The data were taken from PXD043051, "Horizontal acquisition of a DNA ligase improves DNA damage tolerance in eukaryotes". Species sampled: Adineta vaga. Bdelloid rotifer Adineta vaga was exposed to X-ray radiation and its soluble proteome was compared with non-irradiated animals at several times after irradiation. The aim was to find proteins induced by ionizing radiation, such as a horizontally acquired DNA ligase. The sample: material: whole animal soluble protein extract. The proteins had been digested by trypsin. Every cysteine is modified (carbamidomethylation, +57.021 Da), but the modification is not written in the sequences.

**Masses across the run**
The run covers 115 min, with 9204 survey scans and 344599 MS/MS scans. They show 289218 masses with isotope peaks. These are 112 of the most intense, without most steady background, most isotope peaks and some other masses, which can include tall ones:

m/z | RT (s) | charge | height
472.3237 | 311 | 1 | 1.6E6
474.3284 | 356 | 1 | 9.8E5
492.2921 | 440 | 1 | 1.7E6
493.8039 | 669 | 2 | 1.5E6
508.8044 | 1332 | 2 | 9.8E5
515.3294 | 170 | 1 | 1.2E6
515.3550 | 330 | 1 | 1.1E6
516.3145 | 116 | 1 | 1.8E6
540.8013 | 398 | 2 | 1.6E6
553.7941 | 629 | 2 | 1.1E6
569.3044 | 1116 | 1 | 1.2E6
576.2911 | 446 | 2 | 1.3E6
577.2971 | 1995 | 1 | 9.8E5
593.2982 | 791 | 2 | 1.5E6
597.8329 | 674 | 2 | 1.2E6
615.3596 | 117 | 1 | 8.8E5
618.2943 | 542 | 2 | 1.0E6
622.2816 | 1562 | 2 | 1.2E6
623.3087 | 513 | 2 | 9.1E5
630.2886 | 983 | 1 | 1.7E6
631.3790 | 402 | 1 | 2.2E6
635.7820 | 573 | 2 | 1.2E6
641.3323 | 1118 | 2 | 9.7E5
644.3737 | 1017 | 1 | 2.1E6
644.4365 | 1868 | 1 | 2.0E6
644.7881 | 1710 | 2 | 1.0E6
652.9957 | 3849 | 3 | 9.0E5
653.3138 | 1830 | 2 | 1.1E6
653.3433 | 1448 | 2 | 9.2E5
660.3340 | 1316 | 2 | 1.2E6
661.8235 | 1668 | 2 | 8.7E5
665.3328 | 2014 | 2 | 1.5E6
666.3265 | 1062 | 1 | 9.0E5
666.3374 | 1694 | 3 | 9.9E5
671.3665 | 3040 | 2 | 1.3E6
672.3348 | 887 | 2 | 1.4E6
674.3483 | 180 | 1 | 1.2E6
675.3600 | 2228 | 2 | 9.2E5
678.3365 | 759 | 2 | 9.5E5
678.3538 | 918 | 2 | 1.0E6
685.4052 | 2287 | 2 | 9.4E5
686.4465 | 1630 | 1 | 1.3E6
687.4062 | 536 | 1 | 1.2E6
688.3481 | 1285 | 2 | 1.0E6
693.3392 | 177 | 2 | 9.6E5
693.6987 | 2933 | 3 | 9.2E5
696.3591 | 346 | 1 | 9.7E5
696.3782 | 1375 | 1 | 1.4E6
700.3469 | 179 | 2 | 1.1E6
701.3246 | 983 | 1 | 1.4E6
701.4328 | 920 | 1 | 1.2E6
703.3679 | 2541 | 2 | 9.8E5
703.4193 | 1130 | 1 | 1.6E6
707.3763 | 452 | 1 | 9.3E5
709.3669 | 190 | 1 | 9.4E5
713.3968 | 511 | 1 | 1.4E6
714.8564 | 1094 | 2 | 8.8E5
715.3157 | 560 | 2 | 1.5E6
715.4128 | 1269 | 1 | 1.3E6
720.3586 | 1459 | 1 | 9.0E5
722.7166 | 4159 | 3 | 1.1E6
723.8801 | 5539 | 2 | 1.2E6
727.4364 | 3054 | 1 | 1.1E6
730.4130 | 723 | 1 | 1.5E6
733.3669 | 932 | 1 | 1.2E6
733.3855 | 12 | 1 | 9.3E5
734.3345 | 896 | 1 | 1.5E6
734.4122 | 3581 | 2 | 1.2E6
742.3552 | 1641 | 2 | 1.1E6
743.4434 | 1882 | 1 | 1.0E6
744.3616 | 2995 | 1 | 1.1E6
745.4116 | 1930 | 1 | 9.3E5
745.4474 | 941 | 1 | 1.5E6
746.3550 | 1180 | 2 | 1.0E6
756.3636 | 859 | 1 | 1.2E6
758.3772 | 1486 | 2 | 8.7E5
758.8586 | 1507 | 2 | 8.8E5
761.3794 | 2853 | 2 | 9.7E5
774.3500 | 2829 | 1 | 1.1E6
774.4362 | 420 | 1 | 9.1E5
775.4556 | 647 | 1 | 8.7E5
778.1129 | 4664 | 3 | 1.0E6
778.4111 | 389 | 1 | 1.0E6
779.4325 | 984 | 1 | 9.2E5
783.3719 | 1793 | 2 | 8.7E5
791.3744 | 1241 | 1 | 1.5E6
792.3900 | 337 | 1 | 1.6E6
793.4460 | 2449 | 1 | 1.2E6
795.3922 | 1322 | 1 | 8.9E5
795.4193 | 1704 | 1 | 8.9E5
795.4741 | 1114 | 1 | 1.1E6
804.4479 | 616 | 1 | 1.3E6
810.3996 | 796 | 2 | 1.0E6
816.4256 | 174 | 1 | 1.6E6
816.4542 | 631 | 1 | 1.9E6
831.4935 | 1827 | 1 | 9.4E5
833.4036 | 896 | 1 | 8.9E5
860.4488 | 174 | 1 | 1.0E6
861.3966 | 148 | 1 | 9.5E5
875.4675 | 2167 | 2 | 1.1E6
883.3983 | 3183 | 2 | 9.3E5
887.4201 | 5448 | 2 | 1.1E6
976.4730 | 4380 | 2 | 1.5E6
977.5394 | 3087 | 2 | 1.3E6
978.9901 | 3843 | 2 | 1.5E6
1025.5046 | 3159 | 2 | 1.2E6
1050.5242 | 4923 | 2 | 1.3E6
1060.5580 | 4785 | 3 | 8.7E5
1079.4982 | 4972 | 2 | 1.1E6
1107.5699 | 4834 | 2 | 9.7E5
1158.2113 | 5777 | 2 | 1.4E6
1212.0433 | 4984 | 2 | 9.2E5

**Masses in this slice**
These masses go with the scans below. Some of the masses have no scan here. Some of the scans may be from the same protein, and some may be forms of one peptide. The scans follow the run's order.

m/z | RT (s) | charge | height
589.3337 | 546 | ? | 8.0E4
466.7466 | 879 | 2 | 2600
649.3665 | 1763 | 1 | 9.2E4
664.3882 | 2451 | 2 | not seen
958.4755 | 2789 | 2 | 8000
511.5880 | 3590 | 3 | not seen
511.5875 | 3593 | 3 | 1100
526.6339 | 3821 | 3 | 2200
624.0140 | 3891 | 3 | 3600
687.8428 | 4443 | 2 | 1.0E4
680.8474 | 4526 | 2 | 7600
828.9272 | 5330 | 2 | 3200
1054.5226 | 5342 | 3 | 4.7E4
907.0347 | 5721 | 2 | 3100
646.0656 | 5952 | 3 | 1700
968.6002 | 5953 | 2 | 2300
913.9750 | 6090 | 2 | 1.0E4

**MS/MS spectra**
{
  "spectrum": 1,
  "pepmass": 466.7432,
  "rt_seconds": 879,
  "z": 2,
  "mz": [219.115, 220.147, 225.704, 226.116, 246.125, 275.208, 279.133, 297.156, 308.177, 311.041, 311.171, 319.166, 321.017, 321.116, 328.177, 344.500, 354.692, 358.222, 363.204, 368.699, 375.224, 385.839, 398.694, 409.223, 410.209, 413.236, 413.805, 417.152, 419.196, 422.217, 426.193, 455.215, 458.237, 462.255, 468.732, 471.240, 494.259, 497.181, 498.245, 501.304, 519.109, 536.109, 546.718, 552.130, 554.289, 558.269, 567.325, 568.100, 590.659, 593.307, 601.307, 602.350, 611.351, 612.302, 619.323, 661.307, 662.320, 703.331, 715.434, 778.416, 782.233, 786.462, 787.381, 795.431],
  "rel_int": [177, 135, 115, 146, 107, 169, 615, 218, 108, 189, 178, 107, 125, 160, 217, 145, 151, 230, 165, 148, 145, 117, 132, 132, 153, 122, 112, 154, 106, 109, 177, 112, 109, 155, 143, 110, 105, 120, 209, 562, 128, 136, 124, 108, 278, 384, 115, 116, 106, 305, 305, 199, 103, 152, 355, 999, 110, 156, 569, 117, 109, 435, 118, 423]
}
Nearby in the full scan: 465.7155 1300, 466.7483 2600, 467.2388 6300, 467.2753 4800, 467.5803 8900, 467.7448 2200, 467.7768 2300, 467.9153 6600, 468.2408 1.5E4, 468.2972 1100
What each peak is: y3 +IDK (375.224); y4 +S (462.255); y7 +GLY (795.431); b3 +HGL (308.177); b4 +Y (471.240); b5 +S (558.269); y7-NH3 (778.416); precursor-NH3++ (458.237)
Possible sequences:
1. HGLYSIDK (prob. 35%)
2. something else (prob. 65%)
Source protein: MAU2 chromatid cohesion factor homolog (OXD698_LOCUS5520, A0A818M111, Adineta steineri), if the peptide is right

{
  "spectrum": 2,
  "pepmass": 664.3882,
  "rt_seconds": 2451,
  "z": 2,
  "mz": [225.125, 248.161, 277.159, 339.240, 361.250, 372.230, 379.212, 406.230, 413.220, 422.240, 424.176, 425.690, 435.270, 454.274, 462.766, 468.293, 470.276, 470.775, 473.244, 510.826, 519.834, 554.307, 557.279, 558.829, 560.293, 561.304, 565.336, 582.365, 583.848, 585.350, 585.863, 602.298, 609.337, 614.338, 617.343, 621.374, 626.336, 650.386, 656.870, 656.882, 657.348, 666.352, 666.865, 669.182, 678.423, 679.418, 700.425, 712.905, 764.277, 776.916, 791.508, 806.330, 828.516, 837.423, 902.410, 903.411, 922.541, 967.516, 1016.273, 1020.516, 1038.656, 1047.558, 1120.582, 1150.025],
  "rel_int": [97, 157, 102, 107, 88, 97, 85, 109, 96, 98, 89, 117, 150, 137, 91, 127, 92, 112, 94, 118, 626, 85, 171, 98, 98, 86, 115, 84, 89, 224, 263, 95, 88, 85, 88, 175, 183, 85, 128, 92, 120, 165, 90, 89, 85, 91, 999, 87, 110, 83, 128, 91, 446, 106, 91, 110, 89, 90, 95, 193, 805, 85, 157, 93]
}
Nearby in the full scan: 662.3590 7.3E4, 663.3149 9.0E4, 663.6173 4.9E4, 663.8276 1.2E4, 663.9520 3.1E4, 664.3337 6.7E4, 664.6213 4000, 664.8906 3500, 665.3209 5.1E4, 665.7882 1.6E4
What each peak is: y2 +TK (248.161); y3 +I (361.250); y6 +PEL (700.425); y7 +K (828.516); y9 +PL (1038.656); y9++ (519.834); y10++ +M (585.350); b9 (967.516); y9-H2O++ (510.826); b8-NH3 (837.423); int. PLK (339.240); int. AMPL (413.220); int. MPLK (470.276); int. PLKPE (565.336); int. PLKPEL (678.423)
Possible sequences:
1. SAMPLKPELITK (prob. 99%)
Source protein: MAU2 chromatid cohesion factor homolog (OXD698_LOCUS5520, A0A818M111, Adineta steineri)

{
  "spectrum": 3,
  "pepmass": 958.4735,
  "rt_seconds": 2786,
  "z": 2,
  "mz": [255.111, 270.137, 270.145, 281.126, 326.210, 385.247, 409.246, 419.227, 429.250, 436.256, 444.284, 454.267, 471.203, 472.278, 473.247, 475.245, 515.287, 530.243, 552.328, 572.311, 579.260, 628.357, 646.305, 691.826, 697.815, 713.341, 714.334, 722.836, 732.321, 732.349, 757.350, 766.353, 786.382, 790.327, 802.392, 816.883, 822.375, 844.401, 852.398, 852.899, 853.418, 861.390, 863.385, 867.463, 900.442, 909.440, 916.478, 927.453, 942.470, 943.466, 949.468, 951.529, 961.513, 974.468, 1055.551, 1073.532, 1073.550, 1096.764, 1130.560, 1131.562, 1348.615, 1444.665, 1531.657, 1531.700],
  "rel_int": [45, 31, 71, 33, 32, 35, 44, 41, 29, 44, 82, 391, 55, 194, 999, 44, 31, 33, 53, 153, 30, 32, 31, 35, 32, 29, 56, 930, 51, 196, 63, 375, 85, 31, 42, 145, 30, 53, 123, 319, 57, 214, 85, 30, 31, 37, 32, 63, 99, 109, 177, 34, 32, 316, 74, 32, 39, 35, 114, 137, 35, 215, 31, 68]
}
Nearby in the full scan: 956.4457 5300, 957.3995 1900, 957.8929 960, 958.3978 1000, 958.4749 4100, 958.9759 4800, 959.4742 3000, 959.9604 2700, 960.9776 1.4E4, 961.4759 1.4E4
What each peak is: y4 (473.247); y5 +V (572.311); y6 +C (732.349); y7 +E (861.390); y8 +I (974.468); y9 +V (1073.532); y10 +G (1130.560); y13 +PGC (1444.665); y13++ (722.836); y14 +S (1531.700); y14++ (766.353); y15++ +T (816.883); y16++ +A (852.398); b4 (385.247); b5 +S (472.278); b8 +PGC (786.382); b10 +GV (942.470); b11 +I (1055.551); y6-H2O (714.334); y14-H2O++ (757.350); b5-H2O (454.267); a5 (444.284); precursor-H2O++ (949.468); int. CVPN (471.203); b10 iso1 (943.466); y10 iso1 (1131.562)
Possible sequences:
1. VIATSPGCGVIECVPNSR (prob. 99%)
Source protein: MAU2 chromatid cohesion factor homolog (OXD698_LOCUS5520, A0A818M111, Adineta steineri)

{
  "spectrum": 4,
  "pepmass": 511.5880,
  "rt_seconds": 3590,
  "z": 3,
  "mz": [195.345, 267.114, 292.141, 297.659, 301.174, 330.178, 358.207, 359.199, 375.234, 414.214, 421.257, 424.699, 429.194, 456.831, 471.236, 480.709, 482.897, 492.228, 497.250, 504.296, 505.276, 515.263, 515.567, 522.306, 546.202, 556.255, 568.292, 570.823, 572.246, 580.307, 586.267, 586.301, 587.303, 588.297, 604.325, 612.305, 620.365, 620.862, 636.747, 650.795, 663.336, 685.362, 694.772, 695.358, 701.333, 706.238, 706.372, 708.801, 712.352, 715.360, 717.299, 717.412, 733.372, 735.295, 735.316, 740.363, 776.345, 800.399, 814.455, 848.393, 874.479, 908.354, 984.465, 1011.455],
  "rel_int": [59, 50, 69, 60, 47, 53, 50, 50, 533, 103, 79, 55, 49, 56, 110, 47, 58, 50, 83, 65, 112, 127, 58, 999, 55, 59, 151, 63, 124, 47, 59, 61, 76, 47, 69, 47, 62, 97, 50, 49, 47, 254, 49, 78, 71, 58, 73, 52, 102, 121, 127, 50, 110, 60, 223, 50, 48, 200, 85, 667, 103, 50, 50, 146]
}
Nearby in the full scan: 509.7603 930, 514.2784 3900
What each peak is: y3 +TVR (375.234); y4 +F (522.306); y5 +Y (685.362); y6 +D (800.399); b3 +IYH (414.214); b4 +T (515.263); b5 +A (586.301); b6 +F (733.372); b7 +D (848.393); b7++ (424.699); b8 +Y (1011.455); y3-NH3 (358.207); y4-H2O (504.296); y4-NH3 (505.276); y11-H2O++ (701.333); b4-H2O (497.250); b5-H2O (568.292); b6-H2O (715.360)
Possible sequences:
1. IYHTAFDYFTVR (prob. 99%)
Source protein: MAU2 chromatid cohesion factor homolog (OXD698_LOCUS5520, A0A818M111, Adineta steineri)

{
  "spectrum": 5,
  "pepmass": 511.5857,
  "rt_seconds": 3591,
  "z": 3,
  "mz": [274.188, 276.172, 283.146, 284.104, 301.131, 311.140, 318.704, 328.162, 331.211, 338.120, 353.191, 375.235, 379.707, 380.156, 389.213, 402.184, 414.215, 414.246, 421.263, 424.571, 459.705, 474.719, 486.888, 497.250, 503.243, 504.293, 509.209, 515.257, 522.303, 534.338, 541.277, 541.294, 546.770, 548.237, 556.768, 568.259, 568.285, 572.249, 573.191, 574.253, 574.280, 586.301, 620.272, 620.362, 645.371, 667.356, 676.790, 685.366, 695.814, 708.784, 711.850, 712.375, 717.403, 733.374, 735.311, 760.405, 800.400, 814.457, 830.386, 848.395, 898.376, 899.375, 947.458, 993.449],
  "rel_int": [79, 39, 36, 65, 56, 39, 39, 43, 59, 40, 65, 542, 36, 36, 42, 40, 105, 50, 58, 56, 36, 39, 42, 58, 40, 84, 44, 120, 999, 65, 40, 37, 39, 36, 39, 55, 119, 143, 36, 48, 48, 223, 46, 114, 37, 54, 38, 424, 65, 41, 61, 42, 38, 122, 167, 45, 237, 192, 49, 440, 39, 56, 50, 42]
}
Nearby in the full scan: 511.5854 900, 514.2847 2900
The same precursor as scan 4 and at about the same time. The peaks in common include scan 4's b4, b5, b6, b7, y3, y4, y5 and y6.
What each peak is: y2 +VR (274.188); y3 +T (375.235); y4 +F (522.303); y5 +Y (685.366); y6 +D (800.400); y7 +F (947.458); b3 +IYH (414.215); b4 +T (515.257); b5 +A (586.301); b6 +F (733.374); b7 +D (848.395); y4-H2O (504.293); y5-H2O (667.356); b4-H2O (497.250); b5-H2O (568.285); b7-H2O (830.386); b8-H2O (993.449); int. YF-CO (283.146); int. YH (301.131); int. YF (311.140)
Possible sequences:
1. IYHTAFDYFTVR (prob. 90%)
Source protein: MAU2 chromatid cohesion factor homolog (OXD698_LOCUS5520, A0A818M111, Adineta steineri)

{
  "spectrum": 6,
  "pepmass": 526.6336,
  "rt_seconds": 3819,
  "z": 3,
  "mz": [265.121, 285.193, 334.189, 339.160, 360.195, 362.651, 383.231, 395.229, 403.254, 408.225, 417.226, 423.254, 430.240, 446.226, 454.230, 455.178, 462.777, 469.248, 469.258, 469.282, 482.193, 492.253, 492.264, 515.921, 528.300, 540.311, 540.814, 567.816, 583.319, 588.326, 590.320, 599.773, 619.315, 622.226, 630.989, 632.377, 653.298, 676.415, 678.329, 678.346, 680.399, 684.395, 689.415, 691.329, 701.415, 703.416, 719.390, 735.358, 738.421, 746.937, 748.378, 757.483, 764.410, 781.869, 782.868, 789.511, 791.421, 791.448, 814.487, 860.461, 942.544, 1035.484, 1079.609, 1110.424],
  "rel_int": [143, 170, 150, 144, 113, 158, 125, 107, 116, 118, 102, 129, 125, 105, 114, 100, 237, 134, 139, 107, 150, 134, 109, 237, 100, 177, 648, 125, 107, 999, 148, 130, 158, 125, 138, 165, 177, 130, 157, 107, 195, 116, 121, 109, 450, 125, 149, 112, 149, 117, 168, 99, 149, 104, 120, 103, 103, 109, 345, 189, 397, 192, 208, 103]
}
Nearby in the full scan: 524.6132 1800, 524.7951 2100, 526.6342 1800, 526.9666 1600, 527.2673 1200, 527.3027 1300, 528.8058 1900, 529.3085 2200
What each peak is: y4 (588.326); y5 +I (701.415); y6 +L (814.487); y7 +Q (942.544); y8 +H (1079.609); y8++ (540.311); y10++ +LA (632.377); b7 (764.410); y5-NH3 (684.395); y11-NH3++ (680.399); b6-NH3 (619.315); b8-NH3 (860.461); b8-H2O++ (430.240)
Possible sequences:
1. SNLLAHQLIWNIR (prob. 99%)
Source protein: MAU2 chromatid cohesion factor homolog (OXD698_LOCUS5520, A0A818M111, Adineta steineri)

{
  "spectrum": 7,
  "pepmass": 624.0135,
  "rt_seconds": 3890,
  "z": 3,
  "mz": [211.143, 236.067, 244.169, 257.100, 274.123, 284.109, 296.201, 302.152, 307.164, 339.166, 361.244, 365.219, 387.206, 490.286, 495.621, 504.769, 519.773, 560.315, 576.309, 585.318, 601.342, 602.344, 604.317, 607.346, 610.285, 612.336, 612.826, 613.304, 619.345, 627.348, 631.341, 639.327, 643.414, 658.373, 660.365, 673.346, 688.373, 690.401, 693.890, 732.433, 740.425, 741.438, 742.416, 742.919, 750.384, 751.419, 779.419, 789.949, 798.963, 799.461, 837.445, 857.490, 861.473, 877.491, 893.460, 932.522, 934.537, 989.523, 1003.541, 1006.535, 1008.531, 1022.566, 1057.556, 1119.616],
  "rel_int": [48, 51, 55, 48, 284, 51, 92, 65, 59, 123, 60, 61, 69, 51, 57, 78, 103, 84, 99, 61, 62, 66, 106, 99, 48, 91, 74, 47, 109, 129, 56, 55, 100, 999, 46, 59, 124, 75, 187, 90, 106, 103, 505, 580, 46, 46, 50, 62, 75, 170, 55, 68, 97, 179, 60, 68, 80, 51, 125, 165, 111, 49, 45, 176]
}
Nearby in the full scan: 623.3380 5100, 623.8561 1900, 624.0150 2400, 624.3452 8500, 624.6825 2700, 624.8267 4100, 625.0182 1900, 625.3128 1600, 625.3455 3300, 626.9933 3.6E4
What each peak is: y3 +TLK (361.244); y4 +E (490.286); y5 +H (627.348); y6 +L (740.425); y7 +H (877.491); y8 +E (1006.535); y9 +L (1119.616); y9++ (560.315); y11++ +PV (658.373); y12++ +A (693.890); y13++ +P (742.416); y14++ +L (798.963); b2 +IC (274.123); b3 +L (387.206); b7 (751.419); y14-H2O++ (789.949); int. LP (211.143); int. PAPV (365.219); int. PAPVLE (607.346); y13++ iso1 (742.919)
Possible sequences:
1. ICLPAPVLEHLHETLK (prob. 99%)
Source protein: a variant or close relative of MAU2 chromatid cohesion factor homolog (OXD698_LOCUS5520, A0A818M111, Adineta steineri)

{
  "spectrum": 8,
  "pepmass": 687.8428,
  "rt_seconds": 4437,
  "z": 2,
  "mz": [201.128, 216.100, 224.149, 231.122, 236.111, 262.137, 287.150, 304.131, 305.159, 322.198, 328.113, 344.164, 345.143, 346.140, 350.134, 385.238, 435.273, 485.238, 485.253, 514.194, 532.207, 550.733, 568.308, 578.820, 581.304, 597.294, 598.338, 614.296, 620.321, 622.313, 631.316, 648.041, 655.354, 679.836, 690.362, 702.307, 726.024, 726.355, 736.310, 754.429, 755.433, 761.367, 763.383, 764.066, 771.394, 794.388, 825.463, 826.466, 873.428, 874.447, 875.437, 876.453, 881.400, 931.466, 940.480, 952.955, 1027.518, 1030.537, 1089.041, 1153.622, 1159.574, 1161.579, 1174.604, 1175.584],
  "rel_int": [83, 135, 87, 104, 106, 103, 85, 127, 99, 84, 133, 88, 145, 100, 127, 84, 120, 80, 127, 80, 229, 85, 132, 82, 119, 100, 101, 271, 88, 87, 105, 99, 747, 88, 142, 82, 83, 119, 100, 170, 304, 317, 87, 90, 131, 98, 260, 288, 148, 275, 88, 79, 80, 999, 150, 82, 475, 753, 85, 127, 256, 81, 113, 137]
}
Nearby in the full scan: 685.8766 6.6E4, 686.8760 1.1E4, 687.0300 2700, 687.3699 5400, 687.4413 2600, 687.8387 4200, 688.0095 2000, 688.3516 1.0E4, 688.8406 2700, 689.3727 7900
What each peak is: -
Possible sequences: no reliable match

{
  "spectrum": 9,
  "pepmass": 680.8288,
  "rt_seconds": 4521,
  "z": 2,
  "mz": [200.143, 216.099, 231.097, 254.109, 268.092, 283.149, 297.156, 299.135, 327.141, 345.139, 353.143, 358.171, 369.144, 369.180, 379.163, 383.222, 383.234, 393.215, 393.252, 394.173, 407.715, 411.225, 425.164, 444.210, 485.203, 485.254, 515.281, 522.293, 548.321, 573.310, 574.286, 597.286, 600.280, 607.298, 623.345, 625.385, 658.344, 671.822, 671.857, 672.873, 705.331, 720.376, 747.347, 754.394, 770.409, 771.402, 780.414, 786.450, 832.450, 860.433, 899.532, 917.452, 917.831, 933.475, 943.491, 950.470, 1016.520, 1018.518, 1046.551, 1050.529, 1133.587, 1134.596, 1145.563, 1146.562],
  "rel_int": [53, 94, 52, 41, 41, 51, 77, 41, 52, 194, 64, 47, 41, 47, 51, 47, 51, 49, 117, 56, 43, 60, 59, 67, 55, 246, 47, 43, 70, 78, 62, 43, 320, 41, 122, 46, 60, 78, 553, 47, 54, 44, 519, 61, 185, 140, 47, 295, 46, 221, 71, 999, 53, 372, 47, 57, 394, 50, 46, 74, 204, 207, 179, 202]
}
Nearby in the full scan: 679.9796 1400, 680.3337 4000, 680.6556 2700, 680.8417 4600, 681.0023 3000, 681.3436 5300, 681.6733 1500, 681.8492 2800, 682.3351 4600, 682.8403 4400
What each peak is: y3 +YFR (485.254); y4 +D (600.280); y5 +F (747.347); y6 +L (860.433); y7 +G (917.452); y8 +V (1016.520); y9 +E (1145.563); b2 +NT (216.099); b3 +E (345.139); b4 +V (444.210); b6-NH3 (597.286); precursor-H2O++ (671.822); int. TE (231.097); y9 iso1 (1146.562)
Possible sequences:
1. NTEVGLFDYFR (prob. 99%)
Source protein: MAU2 chromatid cohesion factor homolog (OXD698_LOCUS5520, A0A818M111, Adineta steineri)
Probably mixed in: QVSLYFTEVFK (2+), giving y3 (393.252); y4 (522.293); y5 (623.345); y6 (770.409); y7 (933.475); y8 (1046.551); y9 (1133.587)

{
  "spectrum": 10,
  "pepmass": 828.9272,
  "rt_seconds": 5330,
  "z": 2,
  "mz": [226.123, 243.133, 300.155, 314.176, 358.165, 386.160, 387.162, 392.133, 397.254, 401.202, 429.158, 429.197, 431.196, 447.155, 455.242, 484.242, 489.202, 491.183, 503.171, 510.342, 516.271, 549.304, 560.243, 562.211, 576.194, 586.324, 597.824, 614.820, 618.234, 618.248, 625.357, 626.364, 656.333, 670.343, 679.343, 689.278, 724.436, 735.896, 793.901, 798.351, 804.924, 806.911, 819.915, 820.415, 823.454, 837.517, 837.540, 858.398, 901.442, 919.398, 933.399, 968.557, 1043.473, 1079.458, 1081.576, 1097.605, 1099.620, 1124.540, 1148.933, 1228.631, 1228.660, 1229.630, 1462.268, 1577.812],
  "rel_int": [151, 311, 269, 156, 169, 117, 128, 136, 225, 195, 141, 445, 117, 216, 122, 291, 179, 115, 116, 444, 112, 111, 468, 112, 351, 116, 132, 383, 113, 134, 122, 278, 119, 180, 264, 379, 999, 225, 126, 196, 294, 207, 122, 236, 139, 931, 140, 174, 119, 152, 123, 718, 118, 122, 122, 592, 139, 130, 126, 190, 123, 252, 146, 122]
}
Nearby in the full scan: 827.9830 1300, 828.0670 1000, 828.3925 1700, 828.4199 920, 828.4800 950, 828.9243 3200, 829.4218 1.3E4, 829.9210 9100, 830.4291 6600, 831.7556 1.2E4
What each peak is: y3 +LHK (397.254); y4 +L (510.342); y5 +D (625.357); y6 +V (724.436); y7 +L (837.517); y8 +M (968.557); y9 +E (1097.605); y9++ (549.304); y10 +M (1228.631); y10++ (614.820); y11++ +E (679.343); y12++ +I (735.896); b3 +ADI (300.155); b4 +E (429.197); b5 +M (560.243); b6 +E (689.278); b8 +ML (933.399); y11-H2O++ (670.343); a4 (401.202); precursor-H2O++ (819.915); precursor-NH3++ (820.415); int. IE (243.133); int. DIEM (489.202); y10 iso1 (1229.630)
Possible sequences:
1. ADIEMEMLVDLLHK (prob. 99%)
Source protein: MAU2 chromatid cohesion factor homolog (OXD698_LOCUS5520, A0A818M111, Adineta steineri)

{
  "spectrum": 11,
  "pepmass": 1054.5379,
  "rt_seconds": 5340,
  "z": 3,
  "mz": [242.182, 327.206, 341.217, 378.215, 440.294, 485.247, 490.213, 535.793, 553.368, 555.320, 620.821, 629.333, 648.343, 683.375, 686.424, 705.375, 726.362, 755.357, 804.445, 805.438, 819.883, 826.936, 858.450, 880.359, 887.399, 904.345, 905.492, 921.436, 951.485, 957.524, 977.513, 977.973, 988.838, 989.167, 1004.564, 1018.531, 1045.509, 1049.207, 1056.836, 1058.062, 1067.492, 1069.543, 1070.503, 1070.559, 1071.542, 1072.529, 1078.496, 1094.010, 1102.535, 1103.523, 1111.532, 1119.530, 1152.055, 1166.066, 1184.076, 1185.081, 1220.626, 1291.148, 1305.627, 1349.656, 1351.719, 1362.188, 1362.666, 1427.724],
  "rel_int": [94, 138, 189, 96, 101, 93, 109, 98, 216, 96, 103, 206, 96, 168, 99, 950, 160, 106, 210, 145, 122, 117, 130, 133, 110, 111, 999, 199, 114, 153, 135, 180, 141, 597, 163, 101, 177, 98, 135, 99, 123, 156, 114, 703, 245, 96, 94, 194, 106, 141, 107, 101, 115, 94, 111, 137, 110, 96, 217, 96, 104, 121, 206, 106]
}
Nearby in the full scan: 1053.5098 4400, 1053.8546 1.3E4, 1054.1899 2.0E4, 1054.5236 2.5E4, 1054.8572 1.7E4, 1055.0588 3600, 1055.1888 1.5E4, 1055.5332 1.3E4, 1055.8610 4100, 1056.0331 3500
What each peak is: -
Possible sequences: unassigned

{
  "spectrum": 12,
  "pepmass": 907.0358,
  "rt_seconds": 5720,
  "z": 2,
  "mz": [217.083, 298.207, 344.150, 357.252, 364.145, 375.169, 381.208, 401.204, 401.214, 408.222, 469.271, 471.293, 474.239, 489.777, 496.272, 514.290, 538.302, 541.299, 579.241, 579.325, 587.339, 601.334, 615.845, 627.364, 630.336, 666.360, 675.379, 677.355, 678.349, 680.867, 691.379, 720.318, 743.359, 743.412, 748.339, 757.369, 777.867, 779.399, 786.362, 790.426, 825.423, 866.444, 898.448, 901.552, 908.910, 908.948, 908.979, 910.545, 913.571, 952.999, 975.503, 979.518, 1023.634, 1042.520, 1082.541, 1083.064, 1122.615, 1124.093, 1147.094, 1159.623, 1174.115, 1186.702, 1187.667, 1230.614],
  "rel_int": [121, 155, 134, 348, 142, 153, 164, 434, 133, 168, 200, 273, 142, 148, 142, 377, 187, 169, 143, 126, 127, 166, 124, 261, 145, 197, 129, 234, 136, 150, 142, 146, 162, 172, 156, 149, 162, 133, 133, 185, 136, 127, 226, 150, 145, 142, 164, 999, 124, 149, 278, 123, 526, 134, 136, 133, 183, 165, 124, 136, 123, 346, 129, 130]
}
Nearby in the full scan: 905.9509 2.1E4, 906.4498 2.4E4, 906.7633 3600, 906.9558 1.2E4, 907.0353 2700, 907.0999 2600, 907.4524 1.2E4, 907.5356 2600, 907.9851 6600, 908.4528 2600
What each peak is: y8 (910.545); y9 +I (1023.634); y10 +Y (1186.702); b2 +SE (217.083); b4 +AL (401.204); b5 +I (514.290); b6 +L (627.364); b7 +Y (790.426); b5-H2O (496.272)
Possible sequences:
1. SEALILYIPQLVQAVR (prob. 80%)
2. something else (prob. 20%)
Source protein: MAU2 chromatid cohesion factor homolog (OXD698_LOCUS5520, A0A818M111, Adineta steineri), if the peptide is right

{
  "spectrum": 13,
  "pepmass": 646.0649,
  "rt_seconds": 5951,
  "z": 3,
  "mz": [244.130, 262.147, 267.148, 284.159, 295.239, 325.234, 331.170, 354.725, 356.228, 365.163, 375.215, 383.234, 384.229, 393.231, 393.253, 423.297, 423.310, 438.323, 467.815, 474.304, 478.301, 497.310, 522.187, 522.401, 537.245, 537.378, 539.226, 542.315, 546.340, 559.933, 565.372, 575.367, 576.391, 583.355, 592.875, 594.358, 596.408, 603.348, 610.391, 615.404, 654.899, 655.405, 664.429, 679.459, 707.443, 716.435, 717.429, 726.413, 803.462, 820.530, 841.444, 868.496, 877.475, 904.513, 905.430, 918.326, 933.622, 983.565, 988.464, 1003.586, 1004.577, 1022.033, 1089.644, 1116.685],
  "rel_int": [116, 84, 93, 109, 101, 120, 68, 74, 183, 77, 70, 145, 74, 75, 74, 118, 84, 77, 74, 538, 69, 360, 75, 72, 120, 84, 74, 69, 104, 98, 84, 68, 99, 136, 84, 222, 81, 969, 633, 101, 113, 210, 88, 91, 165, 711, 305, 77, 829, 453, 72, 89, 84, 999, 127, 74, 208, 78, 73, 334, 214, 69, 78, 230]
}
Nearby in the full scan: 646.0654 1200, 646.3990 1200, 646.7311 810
What each peak is: y2 +SR (262.147); y4 +VL (474.304); y5 +E (603.348); y6 +L (716.435); y7 +S (803.462); y8 +T (904.513); y9 +V (1003.586); b5 (497.310); b6 +I (610.391); b7 +P (707.443); b8 +L (820.530); b9 +L (933.622); y7-H2O++ (393.231); y12-H2O++ (654.899); b11-NH3 (1116.685); int. PLLV (423.297)
Possible sequences:
1. LLAAQIPLLVTSLEVLSR (prob. 99%)
Source protein: MAU2 chromatid cohesion factor homolog (OXD698_LOCUS5520, A0A818M111, Adineta steineri)

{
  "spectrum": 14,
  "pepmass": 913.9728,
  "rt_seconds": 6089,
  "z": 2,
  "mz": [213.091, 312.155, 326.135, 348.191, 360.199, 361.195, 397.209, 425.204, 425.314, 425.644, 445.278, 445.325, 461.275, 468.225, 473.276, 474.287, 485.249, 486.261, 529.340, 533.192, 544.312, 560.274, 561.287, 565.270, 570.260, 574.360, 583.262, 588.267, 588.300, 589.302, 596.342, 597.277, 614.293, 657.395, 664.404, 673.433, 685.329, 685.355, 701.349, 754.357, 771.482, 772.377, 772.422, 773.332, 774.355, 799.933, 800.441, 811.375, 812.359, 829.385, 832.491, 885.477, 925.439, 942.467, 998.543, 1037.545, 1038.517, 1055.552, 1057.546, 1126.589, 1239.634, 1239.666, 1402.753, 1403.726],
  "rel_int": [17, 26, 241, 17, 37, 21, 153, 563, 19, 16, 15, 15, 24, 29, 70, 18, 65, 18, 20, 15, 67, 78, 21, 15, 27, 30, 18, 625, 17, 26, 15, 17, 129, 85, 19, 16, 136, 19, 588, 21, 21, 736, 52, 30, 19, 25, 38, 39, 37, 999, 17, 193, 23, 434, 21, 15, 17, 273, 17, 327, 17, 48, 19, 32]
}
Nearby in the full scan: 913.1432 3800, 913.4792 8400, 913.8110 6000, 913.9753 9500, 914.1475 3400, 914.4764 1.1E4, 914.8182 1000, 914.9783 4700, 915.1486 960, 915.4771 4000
What each peak is: y3 +YFR (485.249); y4 +E (614.293); y5 +A (685.329); y7 +GS (829.385); y8 +L (942.467); y9 +L (1055.552); y10 +A (1126.589); y11 +L (1239.666); y14++ +PVY (799.933); b3 +[Acetyl]-ADP (326.135); b4 +V (425.204); b5 +Y (588.267); b6 +L (701.349); b8 +AL (885.477); y3-NH3 (468.225); y6-H2O (754.357); y7-H2O (811.375); y7-NH3 (812.359); y8-NH3 (925.439); y9-H2O (1037.545); y9-NH3 (1038.517); b5-H2O (570.260); a4 (397.209); a5 (560.274); int. DPV (312.155); int. YLA (348.191); int. YLAL (461.275); int. PVYL (473.276); int. PVYLA (544.312); int. PVYLAL (657.395); y14++ iso1 (800.441)
Possible sequences:
1. [Acetyl]-ADPVYLALLGSAEYFR (prob. 99%)
Source protein: MAU2 chromatid cohesion factor homolog (OXD698_LOCUS5520, A0A818M111, Adineta steineri)

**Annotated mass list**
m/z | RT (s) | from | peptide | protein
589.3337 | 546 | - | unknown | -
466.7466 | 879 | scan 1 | HGLYSIDK (only a guess) | MAU2 chromatid cohesion factor homolog (A0A818M111), if the peptide is right
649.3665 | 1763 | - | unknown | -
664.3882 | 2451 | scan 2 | SAMPLKPELITK | MAU2 chromatid cohesion factor homolog (A0A818M111)
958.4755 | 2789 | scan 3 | VIATSPGCGVIECVPNSR | MAU2 chromatid cohesion factor homolog (A0A818M111)
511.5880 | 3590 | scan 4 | IYHTAFDYFTVR | MAU2 chromatid cohesion factor homolog (A0A818M111)
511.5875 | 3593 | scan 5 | IYHTAFDYFTVR | MAU2 chromatid cohesion factor homolog (A0A818M111)
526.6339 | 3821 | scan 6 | SNLLAHQLIWNIR | MAU2 chromatid cohesion factor homolog (A0A818M111)
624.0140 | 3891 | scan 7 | ICLPAPVLEHLHETLK | a variant or close relative of MAU2 chromatid cohesion factor homolog (A0A818M111)
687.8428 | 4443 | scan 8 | unknown | -
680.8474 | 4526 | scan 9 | NTEVGLFDYFR | MAU2 chromatid cohesion factor homolog (A0A818M111)
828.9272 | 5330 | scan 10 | ADIEMEMLVDLLHK | MAU2 chromatid cohesion factor homolog (A0A818M111)
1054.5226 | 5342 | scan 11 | unknown | -
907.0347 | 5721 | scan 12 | SEALILYIPQLVQAVR (uncertain) | MAU2 chromatid cohesion factor homolog (A0A818M111), if the peptide is right
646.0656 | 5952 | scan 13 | LLAAQIPLLVTSLEVLSR | MAU2 chromatid cohesion factor homolog (A0A818M111)
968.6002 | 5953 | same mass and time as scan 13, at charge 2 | LLAAQIPLLVTSLEVLSR | MAU2 chromatid cohesion factor homolog (A0A818M111)
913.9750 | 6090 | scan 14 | [Acetyl]-ADPVYLALLGSAEYFR | MAU2 chromatid cohesion factor homolog (A0A818M111)

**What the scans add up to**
- Scans 2, 3, 4, 5, 6, 7, 9, 10, 13 and 14: 9 peptides of MAU2 chromatid cohesion factor homolog (OXD698_LOCUS5520, A0A818M111, Adineta steineri) or of its close relatives. Scans 1 and 12 may belong here too.